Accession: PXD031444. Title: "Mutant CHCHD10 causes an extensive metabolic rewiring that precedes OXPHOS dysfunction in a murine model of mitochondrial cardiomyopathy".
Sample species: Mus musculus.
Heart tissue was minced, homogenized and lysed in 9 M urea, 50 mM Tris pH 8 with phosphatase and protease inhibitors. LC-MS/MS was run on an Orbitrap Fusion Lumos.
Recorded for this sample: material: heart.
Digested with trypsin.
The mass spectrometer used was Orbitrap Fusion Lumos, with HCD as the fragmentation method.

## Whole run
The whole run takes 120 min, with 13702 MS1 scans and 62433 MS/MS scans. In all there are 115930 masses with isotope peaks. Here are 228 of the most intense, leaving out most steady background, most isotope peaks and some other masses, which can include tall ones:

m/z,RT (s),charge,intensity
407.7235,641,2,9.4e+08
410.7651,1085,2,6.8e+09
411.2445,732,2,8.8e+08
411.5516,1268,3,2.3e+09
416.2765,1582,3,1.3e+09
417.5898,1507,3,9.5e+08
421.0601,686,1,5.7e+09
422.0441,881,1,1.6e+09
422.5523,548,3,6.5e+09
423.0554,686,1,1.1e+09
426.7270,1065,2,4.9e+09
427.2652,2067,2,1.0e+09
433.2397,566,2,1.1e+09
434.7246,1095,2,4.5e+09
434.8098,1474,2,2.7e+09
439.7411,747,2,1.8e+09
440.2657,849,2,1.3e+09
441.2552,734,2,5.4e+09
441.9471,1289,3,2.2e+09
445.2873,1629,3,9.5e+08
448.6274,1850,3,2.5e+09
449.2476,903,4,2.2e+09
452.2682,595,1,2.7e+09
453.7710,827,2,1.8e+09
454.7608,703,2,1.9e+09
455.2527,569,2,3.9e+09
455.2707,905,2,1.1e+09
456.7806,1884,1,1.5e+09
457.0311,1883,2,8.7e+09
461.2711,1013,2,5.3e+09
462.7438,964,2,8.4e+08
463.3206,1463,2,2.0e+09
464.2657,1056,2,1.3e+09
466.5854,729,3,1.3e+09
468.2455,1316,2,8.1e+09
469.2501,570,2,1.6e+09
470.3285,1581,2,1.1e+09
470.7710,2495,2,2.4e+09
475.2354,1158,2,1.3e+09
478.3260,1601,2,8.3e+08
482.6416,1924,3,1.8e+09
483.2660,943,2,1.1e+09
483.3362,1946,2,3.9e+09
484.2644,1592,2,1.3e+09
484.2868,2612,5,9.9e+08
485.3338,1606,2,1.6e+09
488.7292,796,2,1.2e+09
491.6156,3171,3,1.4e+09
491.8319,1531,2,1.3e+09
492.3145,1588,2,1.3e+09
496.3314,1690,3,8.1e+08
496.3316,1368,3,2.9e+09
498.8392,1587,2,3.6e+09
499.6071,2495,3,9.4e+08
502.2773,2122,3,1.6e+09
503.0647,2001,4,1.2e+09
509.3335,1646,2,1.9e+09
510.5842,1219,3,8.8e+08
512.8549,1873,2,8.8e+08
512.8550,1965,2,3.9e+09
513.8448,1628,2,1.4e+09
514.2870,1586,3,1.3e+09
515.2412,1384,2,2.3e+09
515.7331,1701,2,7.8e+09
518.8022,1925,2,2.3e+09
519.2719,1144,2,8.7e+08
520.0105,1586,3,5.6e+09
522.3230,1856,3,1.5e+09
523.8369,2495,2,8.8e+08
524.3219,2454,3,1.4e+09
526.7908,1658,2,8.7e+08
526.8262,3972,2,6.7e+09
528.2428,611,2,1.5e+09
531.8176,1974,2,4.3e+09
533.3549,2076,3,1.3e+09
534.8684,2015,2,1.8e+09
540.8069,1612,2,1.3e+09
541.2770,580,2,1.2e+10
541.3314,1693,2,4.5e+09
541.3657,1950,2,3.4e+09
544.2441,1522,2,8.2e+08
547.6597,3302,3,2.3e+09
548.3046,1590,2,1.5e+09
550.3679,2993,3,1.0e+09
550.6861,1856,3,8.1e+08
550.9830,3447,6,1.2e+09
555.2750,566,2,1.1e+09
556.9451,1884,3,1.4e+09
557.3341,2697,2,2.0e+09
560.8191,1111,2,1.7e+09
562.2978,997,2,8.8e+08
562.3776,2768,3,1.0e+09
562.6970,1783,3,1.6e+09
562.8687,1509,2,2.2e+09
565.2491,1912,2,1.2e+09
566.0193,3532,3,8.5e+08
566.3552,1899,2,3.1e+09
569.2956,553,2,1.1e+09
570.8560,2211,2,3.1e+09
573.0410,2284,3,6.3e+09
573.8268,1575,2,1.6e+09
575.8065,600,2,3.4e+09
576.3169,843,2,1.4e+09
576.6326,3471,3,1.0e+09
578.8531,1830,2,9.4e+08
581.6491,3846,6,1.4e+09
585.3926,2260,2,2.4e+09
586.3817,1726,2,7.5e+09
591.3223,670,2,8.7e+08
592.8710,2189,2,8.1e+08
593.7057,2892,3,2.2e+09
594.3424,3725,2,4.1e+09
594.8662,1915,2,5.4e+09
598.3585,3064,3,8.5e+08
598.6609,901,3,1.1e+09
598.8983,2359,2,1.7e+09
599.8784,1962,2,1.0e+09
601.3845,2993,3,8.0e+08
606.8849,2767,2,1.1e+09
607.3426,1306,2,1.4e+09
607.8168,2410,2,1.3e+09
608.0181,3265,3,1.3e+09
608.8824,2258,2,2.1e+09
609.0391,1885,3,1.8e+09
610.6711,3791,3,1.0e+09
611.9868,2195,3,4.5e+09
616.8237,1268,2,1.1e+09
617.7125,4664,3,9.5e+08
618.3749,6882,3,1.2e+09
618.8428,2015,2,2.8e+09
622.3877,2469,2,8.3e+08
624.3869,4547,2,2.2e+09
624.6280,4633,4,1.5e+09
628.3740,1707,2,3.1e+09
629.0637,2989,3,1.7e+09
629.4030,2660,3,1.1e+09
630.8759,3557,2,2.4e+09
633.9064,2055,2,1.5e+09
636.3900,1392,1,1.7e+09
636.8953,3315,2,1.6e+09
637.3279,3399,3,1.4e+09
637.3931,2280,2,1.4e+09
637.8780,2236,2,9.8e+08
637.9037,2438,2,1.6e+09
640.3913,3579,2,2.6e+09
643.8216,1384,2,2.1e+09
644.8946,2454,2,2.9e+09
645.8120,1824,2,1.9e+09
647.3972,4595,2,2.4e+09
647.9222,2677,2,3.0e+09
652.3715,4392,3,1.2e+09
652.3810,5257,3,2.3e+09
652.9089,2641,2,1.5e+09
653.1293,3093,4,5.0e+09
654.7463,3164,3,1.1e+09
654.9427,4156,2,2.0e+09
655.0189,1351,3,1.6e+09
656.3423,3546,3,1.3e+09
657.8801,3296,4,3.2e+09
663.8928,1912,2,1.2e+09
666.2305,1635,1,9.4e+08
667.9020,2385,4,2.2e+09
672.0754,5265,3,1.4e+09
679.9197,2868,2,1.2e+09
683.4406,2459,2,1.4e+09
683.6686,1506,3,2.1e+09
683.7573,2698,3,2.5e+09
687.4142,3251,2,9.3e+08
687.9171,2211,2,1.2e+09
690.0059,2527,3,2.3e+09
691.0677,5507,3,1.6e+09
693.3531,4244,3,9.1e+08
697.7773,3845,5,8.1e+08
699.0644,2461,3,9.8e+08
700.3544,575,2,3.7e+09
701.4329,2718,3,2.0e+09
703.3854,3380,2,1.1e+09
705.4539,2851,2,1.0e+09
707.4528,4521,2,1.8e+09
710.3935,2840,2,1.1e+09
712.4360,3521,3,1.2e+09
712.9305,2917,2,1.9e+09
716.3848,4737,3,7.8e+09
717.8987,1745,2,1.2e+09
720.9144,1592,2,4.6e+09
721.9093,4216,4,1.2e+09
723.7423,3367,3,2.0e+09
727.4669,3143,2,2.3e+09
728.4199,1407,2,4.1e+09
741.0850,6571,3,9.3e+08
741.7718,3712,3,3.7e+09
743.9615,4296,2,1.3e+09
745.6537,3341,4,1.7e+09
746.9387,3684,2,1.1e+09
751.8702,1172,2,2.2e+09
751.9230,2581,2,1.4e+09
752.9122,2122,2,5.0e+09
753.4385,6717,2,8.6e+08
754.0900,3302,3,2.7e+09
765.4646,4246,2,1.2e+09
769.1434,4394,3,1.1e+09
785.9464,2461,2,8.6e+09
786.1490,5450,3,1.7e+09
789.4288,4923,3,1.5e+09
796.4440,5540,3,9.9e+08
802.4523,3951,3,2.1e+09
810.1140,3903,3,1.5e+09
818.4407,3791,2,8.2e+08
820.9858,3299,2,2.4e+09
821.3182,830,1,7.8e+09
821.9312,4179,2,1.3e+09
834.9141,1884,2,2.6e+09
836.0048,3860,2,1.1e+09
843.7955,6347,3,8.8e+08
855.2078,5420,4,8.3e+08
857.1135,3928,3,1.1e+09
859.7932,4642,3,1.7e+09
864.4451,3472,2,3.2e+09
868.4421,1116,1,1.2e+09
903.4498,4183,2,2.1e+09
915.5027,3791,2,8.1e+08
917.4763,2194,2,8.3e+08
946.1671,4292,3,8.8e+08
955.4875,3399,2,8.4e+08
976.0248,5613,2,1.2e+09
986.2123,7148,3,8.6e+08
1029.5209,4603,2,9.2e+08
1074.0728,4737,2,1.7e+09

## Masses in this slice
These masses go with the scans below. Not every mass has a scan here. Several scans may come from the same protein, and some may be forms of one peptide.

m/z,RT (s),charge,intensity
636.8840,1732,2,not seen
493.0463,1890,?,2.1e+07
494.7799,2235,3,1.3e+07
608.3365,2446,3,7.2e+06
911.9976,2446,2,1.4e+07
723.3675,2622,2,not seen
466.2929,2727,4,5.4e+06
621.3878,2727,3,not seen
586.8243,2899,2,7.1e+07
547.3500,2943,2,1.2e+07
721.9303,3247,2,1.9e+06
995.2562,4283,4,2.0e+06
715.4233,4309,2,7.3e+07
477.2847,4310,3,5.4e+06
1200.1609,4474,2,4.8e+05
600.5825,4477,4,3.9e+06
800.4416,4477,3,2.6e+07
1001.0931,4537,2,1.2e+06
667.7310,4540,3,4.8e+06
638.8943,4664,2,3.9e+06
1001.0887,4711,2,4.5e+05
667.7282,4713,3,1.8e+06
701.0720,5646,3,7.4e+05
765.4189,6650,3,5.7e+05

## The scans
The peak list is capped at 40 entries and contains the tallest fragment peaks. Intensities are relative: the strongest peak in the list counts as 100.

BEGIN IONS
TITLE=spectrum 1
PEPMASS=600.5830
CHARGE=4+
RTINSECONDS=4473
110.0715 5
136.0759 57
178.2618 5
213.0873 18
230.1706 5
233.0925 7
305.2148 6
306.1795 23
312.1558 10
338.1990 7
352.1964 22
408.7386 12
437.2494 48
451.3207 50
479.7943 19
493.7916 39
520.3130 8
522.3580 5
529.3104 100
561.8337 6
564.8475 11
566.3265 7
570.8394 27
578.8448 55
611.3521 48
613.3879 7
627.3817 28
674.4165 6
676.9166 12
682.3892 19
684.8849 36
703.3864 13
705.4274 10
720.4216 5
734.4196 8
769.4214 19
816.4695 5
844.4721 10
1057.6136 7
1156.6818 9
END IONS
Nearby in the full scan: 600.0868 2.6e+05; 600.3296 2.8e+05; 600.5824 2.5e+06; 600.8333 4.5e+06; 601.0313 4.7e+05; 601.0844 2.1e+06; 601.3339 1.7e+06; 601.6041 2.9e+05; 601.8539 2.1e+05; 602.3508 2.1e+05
Matched peaks: 451.3207 [y1 +K[+304.2071]], 611.3521 [y2 +C[+57.0215]], 306.1795 [y2²⁺], 682.3892 [y3 +A], 769.4214 [y4 +S], 566.3265 [b3 +[+304.2071]-GFG], 703.3864 [b4 +H], 352.1964 [b4²⁺], 816.4695 [b5 +I], 408.7386 [b5²⁺], 437.2494 [b6²⁺ +G], 493.7916 [b7²⁺ +I], 1057.6136 [b8 +A], 529.3104 [b8²⁺], 1156.6818 [b9 +V], 578.8448 [b9²⁺], 684.8849 [b11²⁺ +PD], 734.4196 [b12²⁺ +V], 213.0873 [int(PD)], 312.1558 [int(VPD)], 110.0715 [immonium H], 136.0759 [immonium Y], 305.2148 [cleaved tag]
What it could be: {"[+304.2071]-GFGHIGIAVPDVYSAC[+57.0215]K[+304.2071]": 0.99}
Source protein: Lactoylglutathione lyase (Glo1, Q9CPU0)

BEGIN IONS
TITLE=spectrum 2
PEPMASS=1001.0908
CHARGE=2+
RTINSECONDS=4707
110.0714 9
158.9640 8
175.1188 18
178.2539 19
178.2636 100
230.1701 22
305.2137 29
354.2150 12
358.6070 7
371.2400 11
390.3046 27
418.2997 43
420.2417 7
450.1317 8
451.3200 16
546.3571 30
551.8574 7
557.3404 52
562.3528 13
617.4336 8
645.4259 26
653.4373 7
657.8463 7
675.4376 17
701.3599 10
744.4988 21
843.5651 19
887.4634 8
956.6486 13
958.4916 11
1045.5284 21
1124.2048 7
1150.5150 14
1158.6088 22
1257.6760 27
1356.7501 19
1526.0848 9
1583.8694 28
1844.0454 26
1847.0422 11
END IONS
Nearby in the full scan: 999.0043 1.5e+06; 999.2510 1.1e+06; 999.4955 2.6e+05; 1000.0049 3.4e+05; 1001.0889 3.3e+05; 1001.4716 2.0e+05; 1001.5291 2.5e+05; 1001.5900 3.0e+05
Matched peaks: 175.1188 [y1 +R], 371.2400 [y3 +PV], 557.3404 [y5 +SV], 887.4634 [y9], 958.4916 [y10 +A], 1045.5284 [y11 +S], 1158.6088 [y12 +L], 1257.6760 [y13 +V], 1356.7501 [y14 +V], 1583.8694 [y16 +QV], 418.2997 [b1 +[+304.2071]-I], 546.3571 [b2 +Q], 645.4259 [b3 +V], 744.4988 [b4 +V], 843.5651 [b5 +V], 956.6486 [b6 +L], 354.2150 [y3-NH3], 390.3046 [a1], 617.4336 [a3], 305.2137 [cleaved tag]
What it could be: {"[+304.2071]-IQVVVLSASGAN[+0.9840]SVPVR": 0.98}
Source protein: Basement membrane-specific heparan sulfate proteoglycan core protein (Hspg2, E9PZ16)

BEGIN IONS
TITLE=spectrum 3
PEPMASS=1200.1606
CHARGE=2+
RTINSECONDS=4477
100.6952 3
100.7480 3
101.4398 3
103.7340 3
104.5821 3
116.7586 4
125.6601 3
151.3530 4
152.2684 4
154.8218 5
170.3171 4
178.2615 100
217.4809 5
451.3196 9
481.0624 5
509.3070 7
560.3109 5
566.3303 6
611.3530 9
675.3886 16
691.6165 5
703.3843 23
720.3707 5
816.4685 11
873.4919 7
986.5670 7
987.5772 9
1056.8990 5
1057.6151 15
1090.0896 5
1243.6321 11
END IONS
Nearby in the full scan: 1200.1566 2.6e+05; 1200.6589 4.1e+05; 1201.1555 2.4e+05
The same neutral mass as scan 1, at another charge and at about the same time. Recurring here: scan 1's b3, b4, b5, b8, y1 and y2.
Matched peaks: 451.3196 [y1 +K[+304.2071]], 611.3530 [y2 +C[+57.0215]], 1243.6321 [y8], 509.3070 [b2 +[+304.2071]-GF], 566.3303 [b3 +G], 703.3843 [b4 +H], 816.4685 [b5 +I], 873.4919 [b6 +G], 986.5670 [b7 +I], 1057.6151 [b8 +A], 675.3886 [a4], 987.5772 [b7 M+1]
What it could be: {"[+304.2071]-GFGHIGIAVPDVYSAC[+57.0215]K[+304.2071]": 0.99}
Source protein: Lactoylglutathione lyase (Glo1, Q9CPU0)

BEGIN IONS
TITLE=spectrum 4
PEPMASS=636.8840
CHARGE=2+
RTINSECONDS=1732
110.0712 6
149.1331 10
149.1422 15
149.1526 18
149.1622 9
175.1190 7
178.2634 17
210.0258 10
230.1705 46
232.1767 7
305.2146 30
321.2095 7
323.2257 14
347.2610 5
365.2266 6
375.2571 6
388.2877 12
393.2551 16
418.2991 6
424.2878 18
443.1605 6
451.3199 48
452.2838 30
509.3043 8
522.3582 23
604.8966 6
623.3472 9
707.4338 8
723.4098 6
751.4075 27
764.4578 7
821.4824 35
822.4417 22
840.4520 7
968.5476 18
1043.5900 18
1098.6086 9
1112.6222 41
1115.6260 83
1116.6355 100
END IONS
Matched peaks: 451.3199 [y1 +K[+304.2071]], 522.3582 [y2 +A], 707.4338 [y4 +GQ], 764.4578 [y5 +G], 821.4824 [y6 +G], 452.2838 [b1 +[+304.2071]-F], 509.3043 [b2 +G], 623.3472 [b4 +GG], 751.4075 [b5 +Q], 822.4417 [b6 +A], 424.2878 [a1], 723.4098 [a5], 305.2146 [cleaved tag]
What it could be: {"[+304.2071]-FGGGQAK[+304.2071]": 0.99}
Source protein: Methionine--tRNA ligase, cytoplasmic (Mars1, Q68FL6)

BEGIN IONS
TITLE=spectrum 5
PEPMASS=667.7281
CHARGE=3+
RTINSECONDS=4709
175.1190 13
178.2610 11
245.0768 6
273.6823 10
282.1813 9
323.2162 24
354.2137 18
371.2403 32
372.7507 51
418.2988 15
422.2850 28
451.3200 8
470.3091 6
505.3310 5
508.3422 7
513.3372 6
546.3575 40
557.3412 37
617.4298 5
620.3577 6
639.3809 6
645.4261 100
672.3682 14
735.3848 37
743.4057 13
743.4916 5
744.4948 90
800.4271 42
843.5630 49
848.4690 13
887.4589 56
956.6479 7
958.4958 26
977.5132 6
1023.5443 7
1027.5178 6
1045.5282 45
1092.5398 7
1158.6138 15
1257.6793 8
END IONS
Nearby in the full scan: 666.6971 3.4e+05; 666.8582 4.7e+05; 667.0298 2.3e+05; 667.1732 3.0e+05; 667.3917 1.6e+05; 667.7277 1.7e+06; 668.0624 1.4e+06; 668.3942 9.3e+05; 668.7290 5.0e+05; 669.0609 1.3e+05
Same neutral mass as scan 2, at another charge and at about the same time. The peaks in common include that scan's y1, y3, y5, y9, y10, y11, y12 and y13.
Matched peaks: 175.1190 [y1 +R], 371.2403 [y3 +PV], 470.3091 [y4 +V], 557.3412 [y5 +S], 672.3682 [y6 +N[+0.9840]], 743.4057 [y7 +A], 800.4271 [y8 +G], 887.4589 [y9 +S], 958.4958 [y10 +A], 1045.5282 [y11 +S], 1158.6138 [y12 +L], 1257.6793 [y13 +V], 418.2988 [b1 +[+304.2071]-I], 546.3575 [b2 +Q], 645.4261 [b3 +V], 744.4948 [b4 +V], 843.5630 [b5 +V], 956.6479 [b6 +L], 354.2137 [y3-NH3], 1027.5178 [y11-H2O], 617.4298 [a3]
What it could be: {"[+304.2071]-IQVVVLSASGAN[+0.9840]SVPVR": 0.99}
Source protein: Basement membrane-specific heparan sulfate proteoglycan core protein (Hspg2, E9PZ16)

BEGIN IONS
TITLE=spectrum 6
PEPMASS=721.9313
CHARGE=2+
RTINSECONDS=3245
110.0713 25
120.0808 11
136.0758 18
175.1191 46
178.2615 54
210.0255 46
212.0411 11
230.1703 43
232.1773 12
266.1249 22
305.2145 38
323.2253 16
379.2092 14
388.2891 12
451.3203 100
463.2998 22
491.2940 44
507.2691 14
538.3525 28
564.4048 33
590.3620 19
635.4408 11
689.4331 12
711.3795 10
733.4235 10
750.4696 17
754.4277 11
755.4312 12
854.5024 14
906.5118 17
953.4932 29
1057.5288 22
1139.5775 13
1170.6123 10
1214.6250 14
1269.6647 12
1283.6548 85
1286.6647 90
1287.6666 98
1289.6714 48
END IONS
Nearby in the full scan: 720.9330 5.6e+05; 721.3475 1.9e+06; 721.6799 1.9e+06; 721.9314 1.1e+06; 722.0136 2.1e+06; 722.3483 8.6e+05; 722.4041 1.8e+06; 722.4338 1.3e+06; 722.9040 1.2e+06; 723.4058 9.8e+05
Matched peaks: 451.3203 [y1 +K[+304.2071]], 538.3525 [y2 +S], 754.4277 [y4 +TD], 491.2940 [b1 +[+304.2071]-W], 590.3620 [b2 +V], 689.4331 [b3 +V], 463.2998 [a1], 305.2145 [cleaved tag]
What it could be: {"[+304.2071]-WVVTDSK[+304.2071]": 0.98}
Source protein: Disco-interacting protein 2 homolog B (Dip2b, Q3UH60)
Looks chimeric with: [+304.2071]-WGYSSTAIVR/2 at m/z 722.40, with 175.1191 [y1], 711.3795 [b3], 733.4235 [y7], 1057.5288 [b7], 1170.6123 [b8]

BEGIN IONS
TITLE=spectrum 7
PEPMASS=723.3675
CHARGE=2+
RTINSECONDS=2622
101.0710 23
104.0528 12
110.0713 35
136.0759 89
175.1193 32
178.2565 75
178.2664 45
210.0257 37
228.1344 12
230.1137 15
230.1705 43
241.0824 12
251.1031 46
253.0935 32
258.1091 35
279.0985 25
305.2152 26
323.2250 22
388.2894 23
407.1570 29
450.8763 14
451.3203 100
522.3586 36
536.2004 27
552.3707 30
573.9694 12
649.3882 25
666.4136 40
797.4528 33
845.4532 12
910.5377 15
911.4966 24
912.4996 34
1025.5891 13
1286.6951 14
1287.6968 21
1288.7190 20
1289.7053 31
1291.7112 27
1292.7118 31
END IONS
Matched peaks: 451.3203 [y1 +K[+304.2071]], 552.3707 [y2 +T], 666.4136 [y3 +N], 797.4528 [y4 +M], 910.5377 [y5 +L], 279.0985 [b2 +DY], 407.1570 [b3 +Q], 536.2004 [b4 +E], 649.3882 [y3-NH3], 251.1031 [a2], 101.0710 [immonium Q], 104.0528 [immonium M], 136.0759 [immonium Y], 305.2152 [cleaved tag]
What it could be: {"DYQELMNTK[+304.2071]": 0.99}
Source protein: Keratin, type II cytoskeletal 1 (KRT1, P04264, Homo sapiens) (or a close relative), a common contaminant

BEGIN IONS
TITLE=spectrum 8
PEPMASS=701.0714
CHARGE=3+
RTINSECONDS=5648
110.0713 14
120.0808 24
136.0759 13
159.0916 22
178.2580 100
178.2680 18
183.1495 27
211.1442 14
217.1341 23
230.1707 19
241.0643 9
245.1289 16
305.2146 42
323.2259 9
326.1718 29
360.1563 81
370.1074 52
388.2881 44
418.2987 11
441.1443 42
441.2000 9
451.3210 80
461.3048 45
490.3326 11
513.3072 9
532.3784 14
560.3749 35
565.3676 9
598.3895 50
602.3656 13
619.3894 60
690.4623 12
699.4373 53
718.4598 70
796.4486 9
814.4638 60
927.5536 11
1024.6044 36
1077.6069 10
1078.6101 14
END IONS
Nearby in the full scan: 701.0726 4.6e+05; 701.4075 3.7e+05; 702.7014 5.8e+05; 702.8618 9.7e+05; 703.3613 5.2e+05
Matched peaks: 451.3210 [y1 +K[+304.2071]], 598.3895 [y2 +F], 699.4373 [y3 +T], 814.4638 [y4 +D], 927.5536 [y5 +L], 1024.6044 [y6 +P], 619.3894 [b2 +WK[+304.2071]], 718.4598 [b3 +V], 1077.6069 [b6 +PFD], 796.4486 [y4-H2O], 602.3656 [b2-NH3], 690.4623 [a3], 183.1495 [int(PL-CO)], 211.1442 [int(PL)], 217.1341 [int(PF-CO)], 245.1289 [int(PF)], 326.1718 [int(DPL)], 360.1563 [int(PFD)], 441.2000 [int(DPLD)], 532.3784 [int(K[+304.2071]V)], 120.0808 [immonium F], 159.0916 [immonium W], 305.2146 [cleaved tag]
What it could be: {"WK[+304.2071]VPFDPLDTFK[+304.2071]": 0.99}
Source protein: Serine protease inhibitor A3N (Serpina3n, Q91WP6)

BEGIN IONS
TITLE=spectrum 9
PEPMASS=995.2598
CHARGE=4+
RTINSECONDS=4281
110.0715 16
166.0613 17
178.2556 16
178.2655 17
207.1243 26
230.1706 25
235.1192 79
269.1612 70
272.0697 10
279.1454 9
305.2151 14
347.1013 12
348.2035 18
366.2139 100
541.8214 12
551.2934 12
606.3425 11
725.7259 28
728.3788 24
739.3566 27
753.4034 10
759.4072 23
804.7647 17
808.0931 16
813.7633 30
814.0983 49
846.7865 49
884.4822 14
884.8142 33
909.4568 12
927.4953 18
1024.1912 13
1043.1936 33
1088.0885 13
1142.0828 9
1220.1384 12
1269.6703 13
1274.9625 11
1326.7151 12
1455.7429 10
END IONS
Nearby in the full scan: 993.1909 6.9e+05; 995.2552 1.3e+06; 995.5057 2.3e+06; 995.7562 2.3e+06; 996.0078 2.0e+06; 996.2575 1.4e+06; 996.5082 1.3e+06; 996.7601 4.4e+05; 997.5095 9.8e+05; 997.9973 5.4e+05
Matched peaks: 269.1612 [y2 +HL], 366.2139 [y3 +P], 551.2934 [y5 +AN], 739.3566 [y7 +GM], 909.4568 [y9 +GI], 541.8214 [b4²⁺], 606.3425 [b5²⁺ +E], 1455.7429 [b7 +ED], 728.3788 [b7²⁺], 1088.0885 [b11²⁺], 725.7259 [b11³⁺], 759.4072 [b12³⁺ +T], 1220.1384 [b13²⁺ +Y], 813.7633 [b13³⁺], 1269.6703 [b14²⁺ +V], 846.7865 [b14³⁺], 884.4822 [b15³⁺ +I], 927.4953 [b16³⁺ +E], 348.2035 [y3-H2O], 207.1243 [int(PH-CO)], 235.1192 [int(PH)], 347.1013 [int(C[+57.0215]EG)], 110.0715 [immonium H], 305.2151 [cleaved tag], 814.0983 [b13³⁺ M+1], 884.8142 [b15³⁺ M+1]
What it could be: {"[+304.2071]-K[+304.2071]SEEEEDATK[+304.2071]DTYVIEC[+57.0215]EGIGMANPHL": 0.99}
Source protein: RNA 3'-terminal phosphate cyclase (RtcA, Q9D7H3)

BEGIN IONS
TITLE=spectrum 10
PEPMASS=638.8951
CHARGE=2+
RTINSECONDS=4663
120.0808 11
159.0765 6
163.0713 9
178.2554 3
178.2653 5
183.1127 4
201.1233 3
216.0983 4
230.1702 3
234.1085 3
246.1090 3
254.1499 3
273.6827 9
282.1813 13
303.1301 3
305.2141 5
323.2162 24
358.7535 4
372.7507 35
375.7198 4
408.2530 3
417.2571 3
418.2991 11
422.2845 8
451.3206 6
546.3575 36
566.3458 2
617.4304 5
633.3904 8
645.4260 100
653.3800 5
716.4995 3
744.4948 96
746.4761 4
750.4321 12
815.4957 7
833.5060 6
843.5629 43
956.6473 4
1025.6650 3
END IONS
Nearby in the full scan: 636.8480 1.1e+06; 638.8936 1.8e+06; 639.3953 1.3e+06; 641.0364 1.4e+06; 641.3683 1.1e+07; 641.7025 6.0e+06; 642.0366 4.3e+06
Relative to scan 5, the neutral mass is about 724.39 Da lighter. Shared peaks include scan 5's b1, b2, b3, b4, b5 and b6. Shifted by that mass: scan 5's y9 to 163.0713 (y2 here), y10 to 234.1085 (y3 here).
Matched peaks: 163.0713 [y2 +SG], 234.1085 [y3 +A], 418.2991 [b1 +[+304.2071]-I], 546.3575 [b2 +Q], 645.4260 [b3 +V], 744.4948 [b4 +V], 843.5629 [b5 +V], 956.6473 [b6 +L], 216.0983 [y3-H2O], 303.1301 [y4-H2O], 1025.6650 [b7-H2O], 617.4304 [a3], 716.4995 [a4], 159.0765 [int(SA)], 183.1127 [int(LS-H2O)], 201.1233 [int(LS)], 246.1090 [int(SAS)], 305.2141 [cleaved tag]
What it could be: {"[+304.2071]-IQVVVLSASG": 0.99}
Source protein: Basement membrane-specific heparan sulfate proteoglycan core protein (Hspg2, E9PZ16)

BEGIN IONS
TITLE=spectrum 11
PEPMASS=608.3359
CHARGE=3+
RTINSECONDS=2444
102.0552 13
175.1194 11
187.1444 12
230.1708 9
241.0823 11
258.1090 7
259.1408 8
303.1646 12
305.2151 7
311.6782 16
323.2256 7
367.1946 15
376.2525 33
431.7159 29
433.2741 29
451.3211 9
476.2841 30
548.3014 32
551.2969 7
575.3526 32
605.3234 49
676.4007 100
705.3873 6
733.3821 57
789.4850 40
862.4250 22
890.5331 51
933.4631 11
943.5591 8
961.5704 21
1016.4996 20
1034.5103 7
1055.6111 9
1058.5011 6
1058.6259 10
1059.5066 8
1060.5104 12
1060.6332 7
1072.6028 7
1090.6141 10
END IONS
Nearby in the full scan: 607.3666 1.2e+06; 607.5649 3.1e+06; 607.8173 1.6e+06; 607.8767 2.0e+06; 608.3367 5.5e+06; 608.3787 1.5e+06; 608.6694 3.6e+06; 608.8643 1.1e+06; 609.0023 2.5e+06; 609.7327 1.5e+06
Matched peaks: 175.1194 [y1 +R], 476.2841 [y4 +TVT], 575.3526 [y5 +V], 676.4007 [y6 +T], 789.4850 [y7 +I], 890.5331 [y8 +T], 961.5704 [y9 +A], 1090.6141 [y10 +E], 376.2525 [b1 +[+304.2071]-A], 433.2741 [b2 +G], 548.3014 [b3 +N[+0.9840]], 605.3234 [b4 +G], 733.3821 [b5 +Q], 862.4250 [b6 +E], 933.4631 [b7 +A], 1034.5103 [b8 +T], 259.1408 [y2-NH3], 943.5591 [y9-H2O], 1072.6028 [y10-H2O], 1016.4996 [b8-H2O], 705.3873 [a5], 258.1090 [int(QE)], 102.0552 [immonium E], 305.2151 [cleaved tag]
What it could be: {"[+304.2071]-AGN[+0.9840]GQEATITVTVTR": 0.99}
Source protein: Basement membrane-specific heparan sulfate proteoglycan core protein (Hspg2, E9PZ16)

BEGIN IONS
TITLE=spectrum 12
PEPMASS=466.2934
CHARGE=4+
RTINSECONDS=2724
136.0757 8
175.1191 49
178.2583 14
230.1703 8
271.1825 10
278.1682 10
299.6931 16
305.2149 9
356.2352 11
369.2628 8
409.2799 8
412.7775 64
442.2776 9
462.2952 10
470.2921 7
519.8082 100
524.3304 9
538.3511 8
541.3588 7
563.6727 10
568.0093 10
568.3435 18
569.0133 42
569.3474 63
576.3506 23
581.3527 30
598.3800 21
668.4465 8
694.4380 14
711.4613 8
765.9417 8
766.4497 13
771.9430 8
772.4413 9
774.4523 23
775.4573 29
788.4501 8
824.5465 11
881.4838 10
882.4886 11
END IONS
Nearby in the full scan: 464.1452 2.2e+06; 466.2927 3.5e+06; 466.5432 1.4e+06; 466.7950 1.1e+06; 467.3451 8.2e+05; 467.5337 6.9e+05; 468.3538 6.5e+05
Matched peaks: 175.1191 [y1 +R], 541.3588 [y4 +PLR], 271.1825 [y4²⁺], 598.3800 [y5 +G], 299.6931 [y5²⁺], 711.4613 [y6 +L], 356.2352 [y6²⁺], 824.5465 [y7 +I], 412.7775 [y7²⁺], 470.2921 [y8²⁺ +D], 369.2628 [b1²⁺ +[+304.2071]-K[+304.2071]], 462.2952 [b3²⁺ +GE], 519.8082 [b4²⁺ +D], 576.3506 [b5²⁺ +I], 524.3304 [y4-NH3], 581.3527 [y5-NH3], 694.4380 [y6-NH3], 305.2149 [cleaved tag]
What it could be: {"[+304.2071]-K[+304.2071]GEDILGPLRR": 0.99}
Source protein: Methionine--tRNA ligase, cytoplasmic (Mars1, Q68FL6)

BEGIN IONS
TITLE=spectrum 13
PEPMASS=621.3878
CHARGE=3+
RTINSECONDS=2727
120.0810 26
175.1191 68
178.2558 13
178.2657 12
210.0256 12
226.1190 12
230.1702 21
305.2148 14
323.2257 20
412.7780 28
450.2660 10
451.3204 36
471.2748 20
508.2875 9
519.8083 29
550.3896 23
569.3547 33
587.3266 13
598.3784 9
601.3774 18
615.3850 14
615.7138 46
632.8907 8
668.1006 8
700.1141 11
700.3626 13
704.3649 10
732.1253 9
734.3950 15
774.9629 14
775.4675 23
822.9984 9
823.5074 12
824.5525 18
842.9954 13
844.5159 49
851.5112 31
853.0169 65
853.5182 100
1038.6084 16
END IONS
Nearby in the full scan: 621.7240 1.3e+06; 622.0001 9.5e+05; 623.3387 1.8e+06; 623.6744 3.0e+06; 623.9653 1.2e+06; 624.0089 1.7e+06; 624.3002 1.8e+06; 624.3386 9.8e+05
Same neutral mass as scan 12, in a different charge state and at about the same time. The peaks in common include scan 12's b4²⁺, y1, y5, y7 and y7²⁺.
Matched peaks: 175.1191 [y1 +R], 598.3784 [y5], 824.5525 [y7 +IL], 412.7780 [y7²⁺], 1038.6084 [b4], 519.8083 [b4²⁺], 632.8907 [b6²⁺ +IL], 844.5159 [b10²⁺], 615.3850 [prec-H2O³⁺], 615.7138 [prec-NH3³⁺], 305.2148 [cleaved tag]
What it could be: {"[+304.2071]-K[+304.2071]GEDILGPLRR": 0.90}
Source protein: Methionine--tRNA ligase, cytoplasmic (Mars1, Q68FL6)

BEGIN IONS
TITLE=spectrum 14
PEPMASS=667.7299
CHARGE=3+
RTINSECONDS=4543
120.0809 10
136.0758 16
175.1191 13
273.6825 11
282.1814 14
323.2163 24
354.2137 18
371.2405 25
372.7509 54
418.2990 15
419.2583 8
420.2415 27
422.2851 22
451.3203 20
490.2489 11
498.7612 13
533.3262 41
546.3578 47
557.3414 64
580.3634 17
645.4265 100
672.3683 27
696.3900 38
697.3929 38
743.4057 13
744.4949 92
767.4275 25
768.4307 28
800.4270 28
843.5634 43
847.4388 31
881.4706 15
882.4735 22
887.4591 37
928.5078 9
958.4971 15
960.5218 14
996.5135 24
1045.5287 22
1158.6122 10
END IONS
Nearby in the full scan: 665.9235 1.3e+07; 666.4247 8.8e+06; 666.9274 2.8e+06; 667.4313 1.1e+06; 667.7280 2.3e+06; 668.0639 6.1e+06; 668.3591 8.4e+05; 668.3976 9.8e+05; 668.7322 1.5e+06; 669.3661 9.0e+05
Same neutral mass as scan 2, in a different charge state, but 3 min earlier. The peaks in common include that scan's b5, y1, y3, y5, y9, y10, y11 and y12.
Matched peaks: 175.1191 [y1 +R], 371.2405 [y3 +PV], 557.3414 [y5 +SV], 672.3683 [y6 +N[+0.9840]], 743.4057 [y7 +A], 800.4270 [y8 +G], 887.4591 [y9 +S], 958.4971 [y10 +A], 1045.5287 [y11 +S], 1158.6122 [y12 +L], 418.2990 [b1 +[+304.2071]-I], 546.3578 [b2 +Q], 645.4265 [b3 +V], 744.4949 [b4 +V], 843.5634 [b5 +V], 354.2137 [y3-NH3]
What it could be: {"[+304.2071]-IQVVVLSASGAN[+0.9840]SVPVR": 0.99}
Source protein: Basement membrane-specific heparan sulfate proteoglycan core protein (Hspg2, E9PZ16)

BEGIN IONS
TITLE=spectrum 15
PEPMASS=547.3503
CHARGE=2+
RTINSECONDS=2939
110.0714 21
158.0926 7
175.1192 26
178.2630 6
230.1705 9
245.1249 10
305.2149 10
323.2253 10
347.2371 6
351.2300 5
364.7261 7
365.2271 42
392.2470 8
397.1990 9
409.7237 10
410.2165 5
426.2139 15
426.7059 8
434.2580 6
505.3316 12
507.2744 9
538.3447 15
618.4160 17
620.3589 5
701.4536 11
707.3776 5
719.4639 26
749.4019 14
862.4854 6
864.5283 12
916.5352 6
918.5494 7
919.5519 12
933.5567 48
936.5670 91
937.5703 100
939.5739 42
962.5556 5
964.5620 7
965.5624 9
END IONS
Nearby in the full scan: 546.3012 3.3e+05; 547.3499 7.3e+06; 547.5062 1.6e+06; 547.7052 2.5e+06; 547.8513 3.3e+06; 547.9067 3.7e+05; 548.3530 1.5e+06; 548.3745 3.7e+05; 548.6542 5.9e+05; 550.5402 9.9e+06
Matched peaks: 175.1192 [y1 +R], 392.2470 [b1 +[+304.2071]-S], 505.3316 [b2 +I], 618.4160 [b3 +L], 719.4639 [b4 +T], 158.0926 [y1-NH3], 245.1249 [y2-NH3], 701.4536 [b4-H2O], 538.3447 [prec-H2O²⁺], 305.2149 [cleaved tag]
What it could be: {"[+304.2071]-SILTISR": 0.90}
Source protein: Methionine--tRNA ligase, cytoplasmic (Mars1, Q68FL6)

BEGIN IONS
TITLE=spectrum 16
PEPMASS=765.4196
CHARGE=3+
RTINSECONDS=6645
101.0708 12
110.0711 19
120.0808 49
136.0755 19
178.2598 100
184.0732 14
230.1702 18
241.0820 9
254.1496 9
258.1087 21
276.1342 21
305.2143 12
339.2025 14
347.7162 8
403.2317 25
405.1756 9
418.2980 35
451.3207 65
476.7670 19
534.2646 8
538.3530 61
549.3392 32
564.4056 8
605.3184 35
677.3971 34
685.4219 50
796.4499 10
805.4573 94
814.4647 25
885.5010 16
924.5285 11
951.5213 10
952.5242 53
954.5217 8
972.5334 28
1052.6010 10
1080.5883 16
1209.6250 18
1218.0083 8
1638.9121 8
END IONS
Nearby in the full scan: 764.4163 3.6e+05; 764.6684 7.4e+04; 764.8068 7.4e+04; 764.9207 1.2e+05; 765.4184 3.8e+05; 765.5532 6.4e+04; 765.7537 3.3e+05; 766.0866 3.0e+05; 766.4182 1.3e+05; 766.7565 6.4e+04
Matched peaks: 451.3207 [y1 +K[+304.2071]], 538.3530 [y2 +S], 685.4219 [y3 +F], 814.4647 [y4 +E], 885.5010 [y5 +A], 972.5334 [y6 +S], 418.2980 [b1 +[+304.2071]-I], 549.3392 [b2 +M], 677.3971 [b3 +Q], 805.4573 [b4 +Q], 952.5242 [b5 +F], 1080.5883 [b6 +Q], 1209.6250 [b7 +E], 796.4499 [y4-H2O], 954.5217 [y6-H2O], 924.5285 [a5], 258.1087 [int(QE)], 276.1342 [int(QF)], 405.1756 [int(FQE)], 101.0708 [immonium Q], 120.0808 [immonium F], 305.2143 [cleaved tag]
What it could be: {"[+304.2071]-IMQQFQELSAEFSK[+304.2071]": 0.99}
Source protein: Guanine nucleotide exchange protein SMCR8 (Smcr8, Q3UMB5)

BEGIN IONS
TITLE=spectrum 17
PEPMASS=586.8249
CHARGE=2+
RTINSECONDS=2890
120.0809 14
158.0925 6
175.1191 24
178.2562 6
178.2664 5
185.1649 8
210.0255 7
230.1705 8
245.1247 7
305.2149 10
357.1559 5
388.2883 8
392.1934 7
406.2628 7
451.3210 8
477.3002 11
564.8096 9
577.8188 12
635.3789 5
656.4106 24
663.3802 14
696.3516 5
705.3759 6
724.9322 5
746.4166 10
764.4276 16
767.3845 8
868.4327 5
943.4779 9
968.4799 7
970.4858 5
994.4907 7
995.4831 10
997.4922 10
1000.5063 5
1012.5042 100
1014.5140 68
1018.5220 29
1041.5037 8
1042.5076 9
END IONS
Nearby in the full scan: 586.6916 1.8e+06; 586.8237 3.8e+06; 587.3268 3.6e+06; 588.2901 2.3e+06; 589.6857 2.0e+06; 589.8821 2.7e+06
Matched peaks: 175.1191 [y1 +R], 696.3516 [y5], 767.3845 [y6 +A], 406.2628 [b1 +[+304.2071]-T], 477.3002 [b2 +A], 663.3802 [b3 +W], 764.4276 [b4 +T], 158.0925 [y1-NH3], 245.1247 [y2-NH3], 392.1934 [y3-NH3], 746.4166 [b4-H2O], 635.3789 [a3], 577.8188 [prec-H2O²⁺], 120.0809 [immonium F], 305.2149 [cleaved tag]
What it could be: {"[+304.2071]-TAWTFSR": 0.99}
Source protein: Lactoylglutathione lyase (Glo1, Q9CPU0)

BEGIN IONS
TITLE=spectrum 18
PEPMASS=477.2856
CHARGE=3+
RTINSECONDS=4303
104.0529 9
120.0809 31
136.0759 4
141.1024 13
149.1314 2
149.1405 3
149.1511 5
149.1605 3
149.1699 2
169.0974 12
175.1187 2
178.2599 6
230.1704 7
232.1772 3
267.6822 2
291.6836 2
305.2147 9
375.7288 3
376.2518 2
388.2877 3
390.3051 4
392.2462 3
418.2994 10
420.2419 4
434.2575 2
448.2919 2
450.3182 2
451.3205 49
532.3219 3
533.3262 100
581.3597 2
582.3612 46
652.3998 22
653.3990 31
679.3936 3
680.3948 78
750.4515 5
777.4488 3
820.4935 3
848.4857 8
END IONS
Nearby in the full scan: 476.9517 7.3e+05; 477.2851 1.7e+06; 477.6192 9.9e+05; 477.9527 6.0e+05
Matched peaks: 451.3205 [y1 +K[+304.2071]], 582.3612 [y2 +M], 291.6836 [y2²⁺], 653.3990 [y3 +A], 750.4515 [y4 +P], 375.7288 [y4²⁺], 418.2994 [b1 +[+304.2071]-L], 533.3262 [b2 +D], 680.3948 [b3 +F], 777.4488 [b4 +P], 848.4857 [b5 +A], 390.3051 [a1], 652.3998 [a3], 820.4935 [a5], 141.1024 [int(PA-CO)], 169.0974 [int(PA)], 104.0529 [immonium M], 120.0809 [immonium F], 305.2147 [cleaved tag]
What it could be: {"[+304.2071]-LDFPAMK[+304.2071]": 0.99}
Source protein: Lactoylglutathione lyase (Glo1, Q9CPU0)

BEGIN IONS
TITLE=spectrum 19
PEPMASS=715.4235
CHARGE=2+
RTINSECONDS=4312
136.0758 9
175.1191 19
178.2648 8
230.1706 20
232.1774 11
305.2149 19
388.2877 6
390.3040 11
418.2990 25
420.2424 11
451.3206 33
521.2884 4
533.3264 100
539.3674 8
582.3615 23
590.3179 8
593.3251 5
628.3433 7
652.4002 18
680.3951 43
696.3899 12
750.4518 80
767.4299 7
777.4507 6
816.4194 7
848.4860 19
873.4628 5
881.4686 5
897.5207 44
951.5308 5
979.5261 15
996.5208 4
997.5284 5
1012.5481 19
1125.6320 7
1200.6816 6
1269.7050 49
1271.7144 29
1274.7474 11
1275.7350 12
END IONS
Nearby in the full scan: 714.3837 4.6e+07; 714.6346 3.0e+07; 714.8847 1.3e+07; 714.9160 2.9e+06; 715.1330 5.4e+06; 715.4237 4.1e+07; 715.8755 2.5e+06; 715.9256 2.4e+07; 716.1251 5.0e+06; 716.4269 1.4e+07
Same neutral mass as scan 18, at another charge and at about the same time. The peaks in common include that scan's b1, b2, b3, b4, b5, y1, y2 and y4.
Matched peaks: 451.3206 [y1 +K[+304.2071]], 582.3615 [y2 +M], 750.4518 [y4 +PA], 897.5207 [y5 +F], 1012.5481 [y6 +D], 418.2990 [b1 +[+304.2071]-L], 533.3264 [b2 +D], 680.3951 [b3 +F], 777.4507 [b4 +P], 848.4860 [b5 +A], 979.5261 [b6 +M], 390.3040 [a1], 652.4002 [a3], 951.5308 [a6], 305.2149 [cleaved tag]
What it could be: {"[+304.2071]-LDFPAMK[+304.2071]": 0.99}
Source protein: Lactoylglutathione lyase (Glo1, Q9CPU0)

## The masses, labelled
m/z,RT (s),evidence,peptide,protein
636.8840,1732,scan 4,[+304.2071]-FGGGQAK[+304.2071],Mars1
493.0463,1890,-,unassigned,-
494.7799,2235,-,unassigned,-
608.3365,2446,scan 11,[+304.2071]-AGN[+0.9840]GQEATITVTVTR,Hspg2
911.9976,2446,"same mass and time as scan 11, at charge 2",[+304.2071]-AGN[+0.9840]GQEATITVTVTR,Hspg2
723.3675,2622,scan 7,DYQELMNTK[+304.2071],"KRT1 of Homo sapiens (or a close relative), a contaminant"
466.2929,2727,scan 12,[+304.2071]-K[+304.2071]GEDILGPLRR,Mars1
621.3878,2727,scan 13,[+304.2071]-K[+304.2071]GEDILGPLRR,Mars1
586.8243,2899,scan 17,[+304.2071]-TAWTFSR,Glo1
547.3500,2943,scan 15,[+304.2071]-SILTISR,Mars1
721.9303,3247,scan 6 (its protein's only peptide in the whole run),[+304.2071]-WVVTDSK[+304.2071],Dip2b (rests on one peptide)
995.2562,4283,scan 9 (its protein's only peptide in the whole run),[+304.2071]-K[+304.2071]SEEEEDATK[+304.2071]DTYVIEC[+57.0215]EGIGMANPHL,RtcA (rests on one peptide)
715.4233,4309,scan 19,[+304.2071]-LDFPAMK[+304.2071],Glo1
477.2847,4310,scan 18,[+304.2071]-LDFPAMK[+304.2071],Glo1
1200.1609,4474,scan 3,[+304.2071]-GFGHIGIAVPDVYSAC[+57.0215]K[+304.2071],Glo1
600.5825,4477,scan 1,[+304.2071]-GFGHIGIAVPDVYSAC[+57.0215]K[+304.2071],Glo1
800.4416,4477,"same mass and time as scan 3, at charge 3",[+304.2071]-GFGHIGIAVPDVYSAC[+57.0215]K[+304.2071],Glo1
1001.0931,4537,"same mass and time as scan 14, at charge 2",[+304.2071]-IQVVVLSASGAN[+0.9840]SVPVR,Hspg2
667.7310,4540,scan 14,[+304.2071]-IQVVVLSASGAN[+0.9840]SVPVR,Hspg2
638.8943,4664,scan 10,[+304.2071]-IQVVVLSASG,Hspg2
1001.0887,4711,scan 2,[+304.2071]-IQVVVLSASGAN[+0.9840]SVPVR,Hspg2
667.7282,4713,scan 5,[+304.2071]-IQVVVLSASGAN[+0.9840]SVPVR,Hspg2
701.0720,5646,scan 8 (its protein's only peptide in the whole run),WK[+304.2071]VPFDPLDTFK[+304.2071],Serpina3n (rests on one peptide)
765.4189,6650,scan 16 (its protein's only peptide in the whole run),[+304.2071]-IMQQFQELSAEFSK[+304.2071],Smcr8 (rests on one peptide)

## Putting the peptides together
- Scans 1, 3, 17, 18 and 19: 3 peptides of Lactoylglutathione lyase (Glo1, Q9CPU0). These scans cover residues 61-67, 89-95 and 124-140 of its 184 residues.
- Scans 2, 5, 10, 11 and 14: 3 peptides of Basement membrane-specific heparan sulfate proteoglycan core protein (Hspg2, E9PZ16). These scans cover residues 2037-2053 and 2313-2327 of its 4383 residues.
- Scans 4, 12, 13 and 15: 3 peptides of Methionine--tRNA ligase, cytoplasmic (Mars1, Q68FL6). These scans cover residues 109-119, 709-715 and 819-825 of its 902 residues.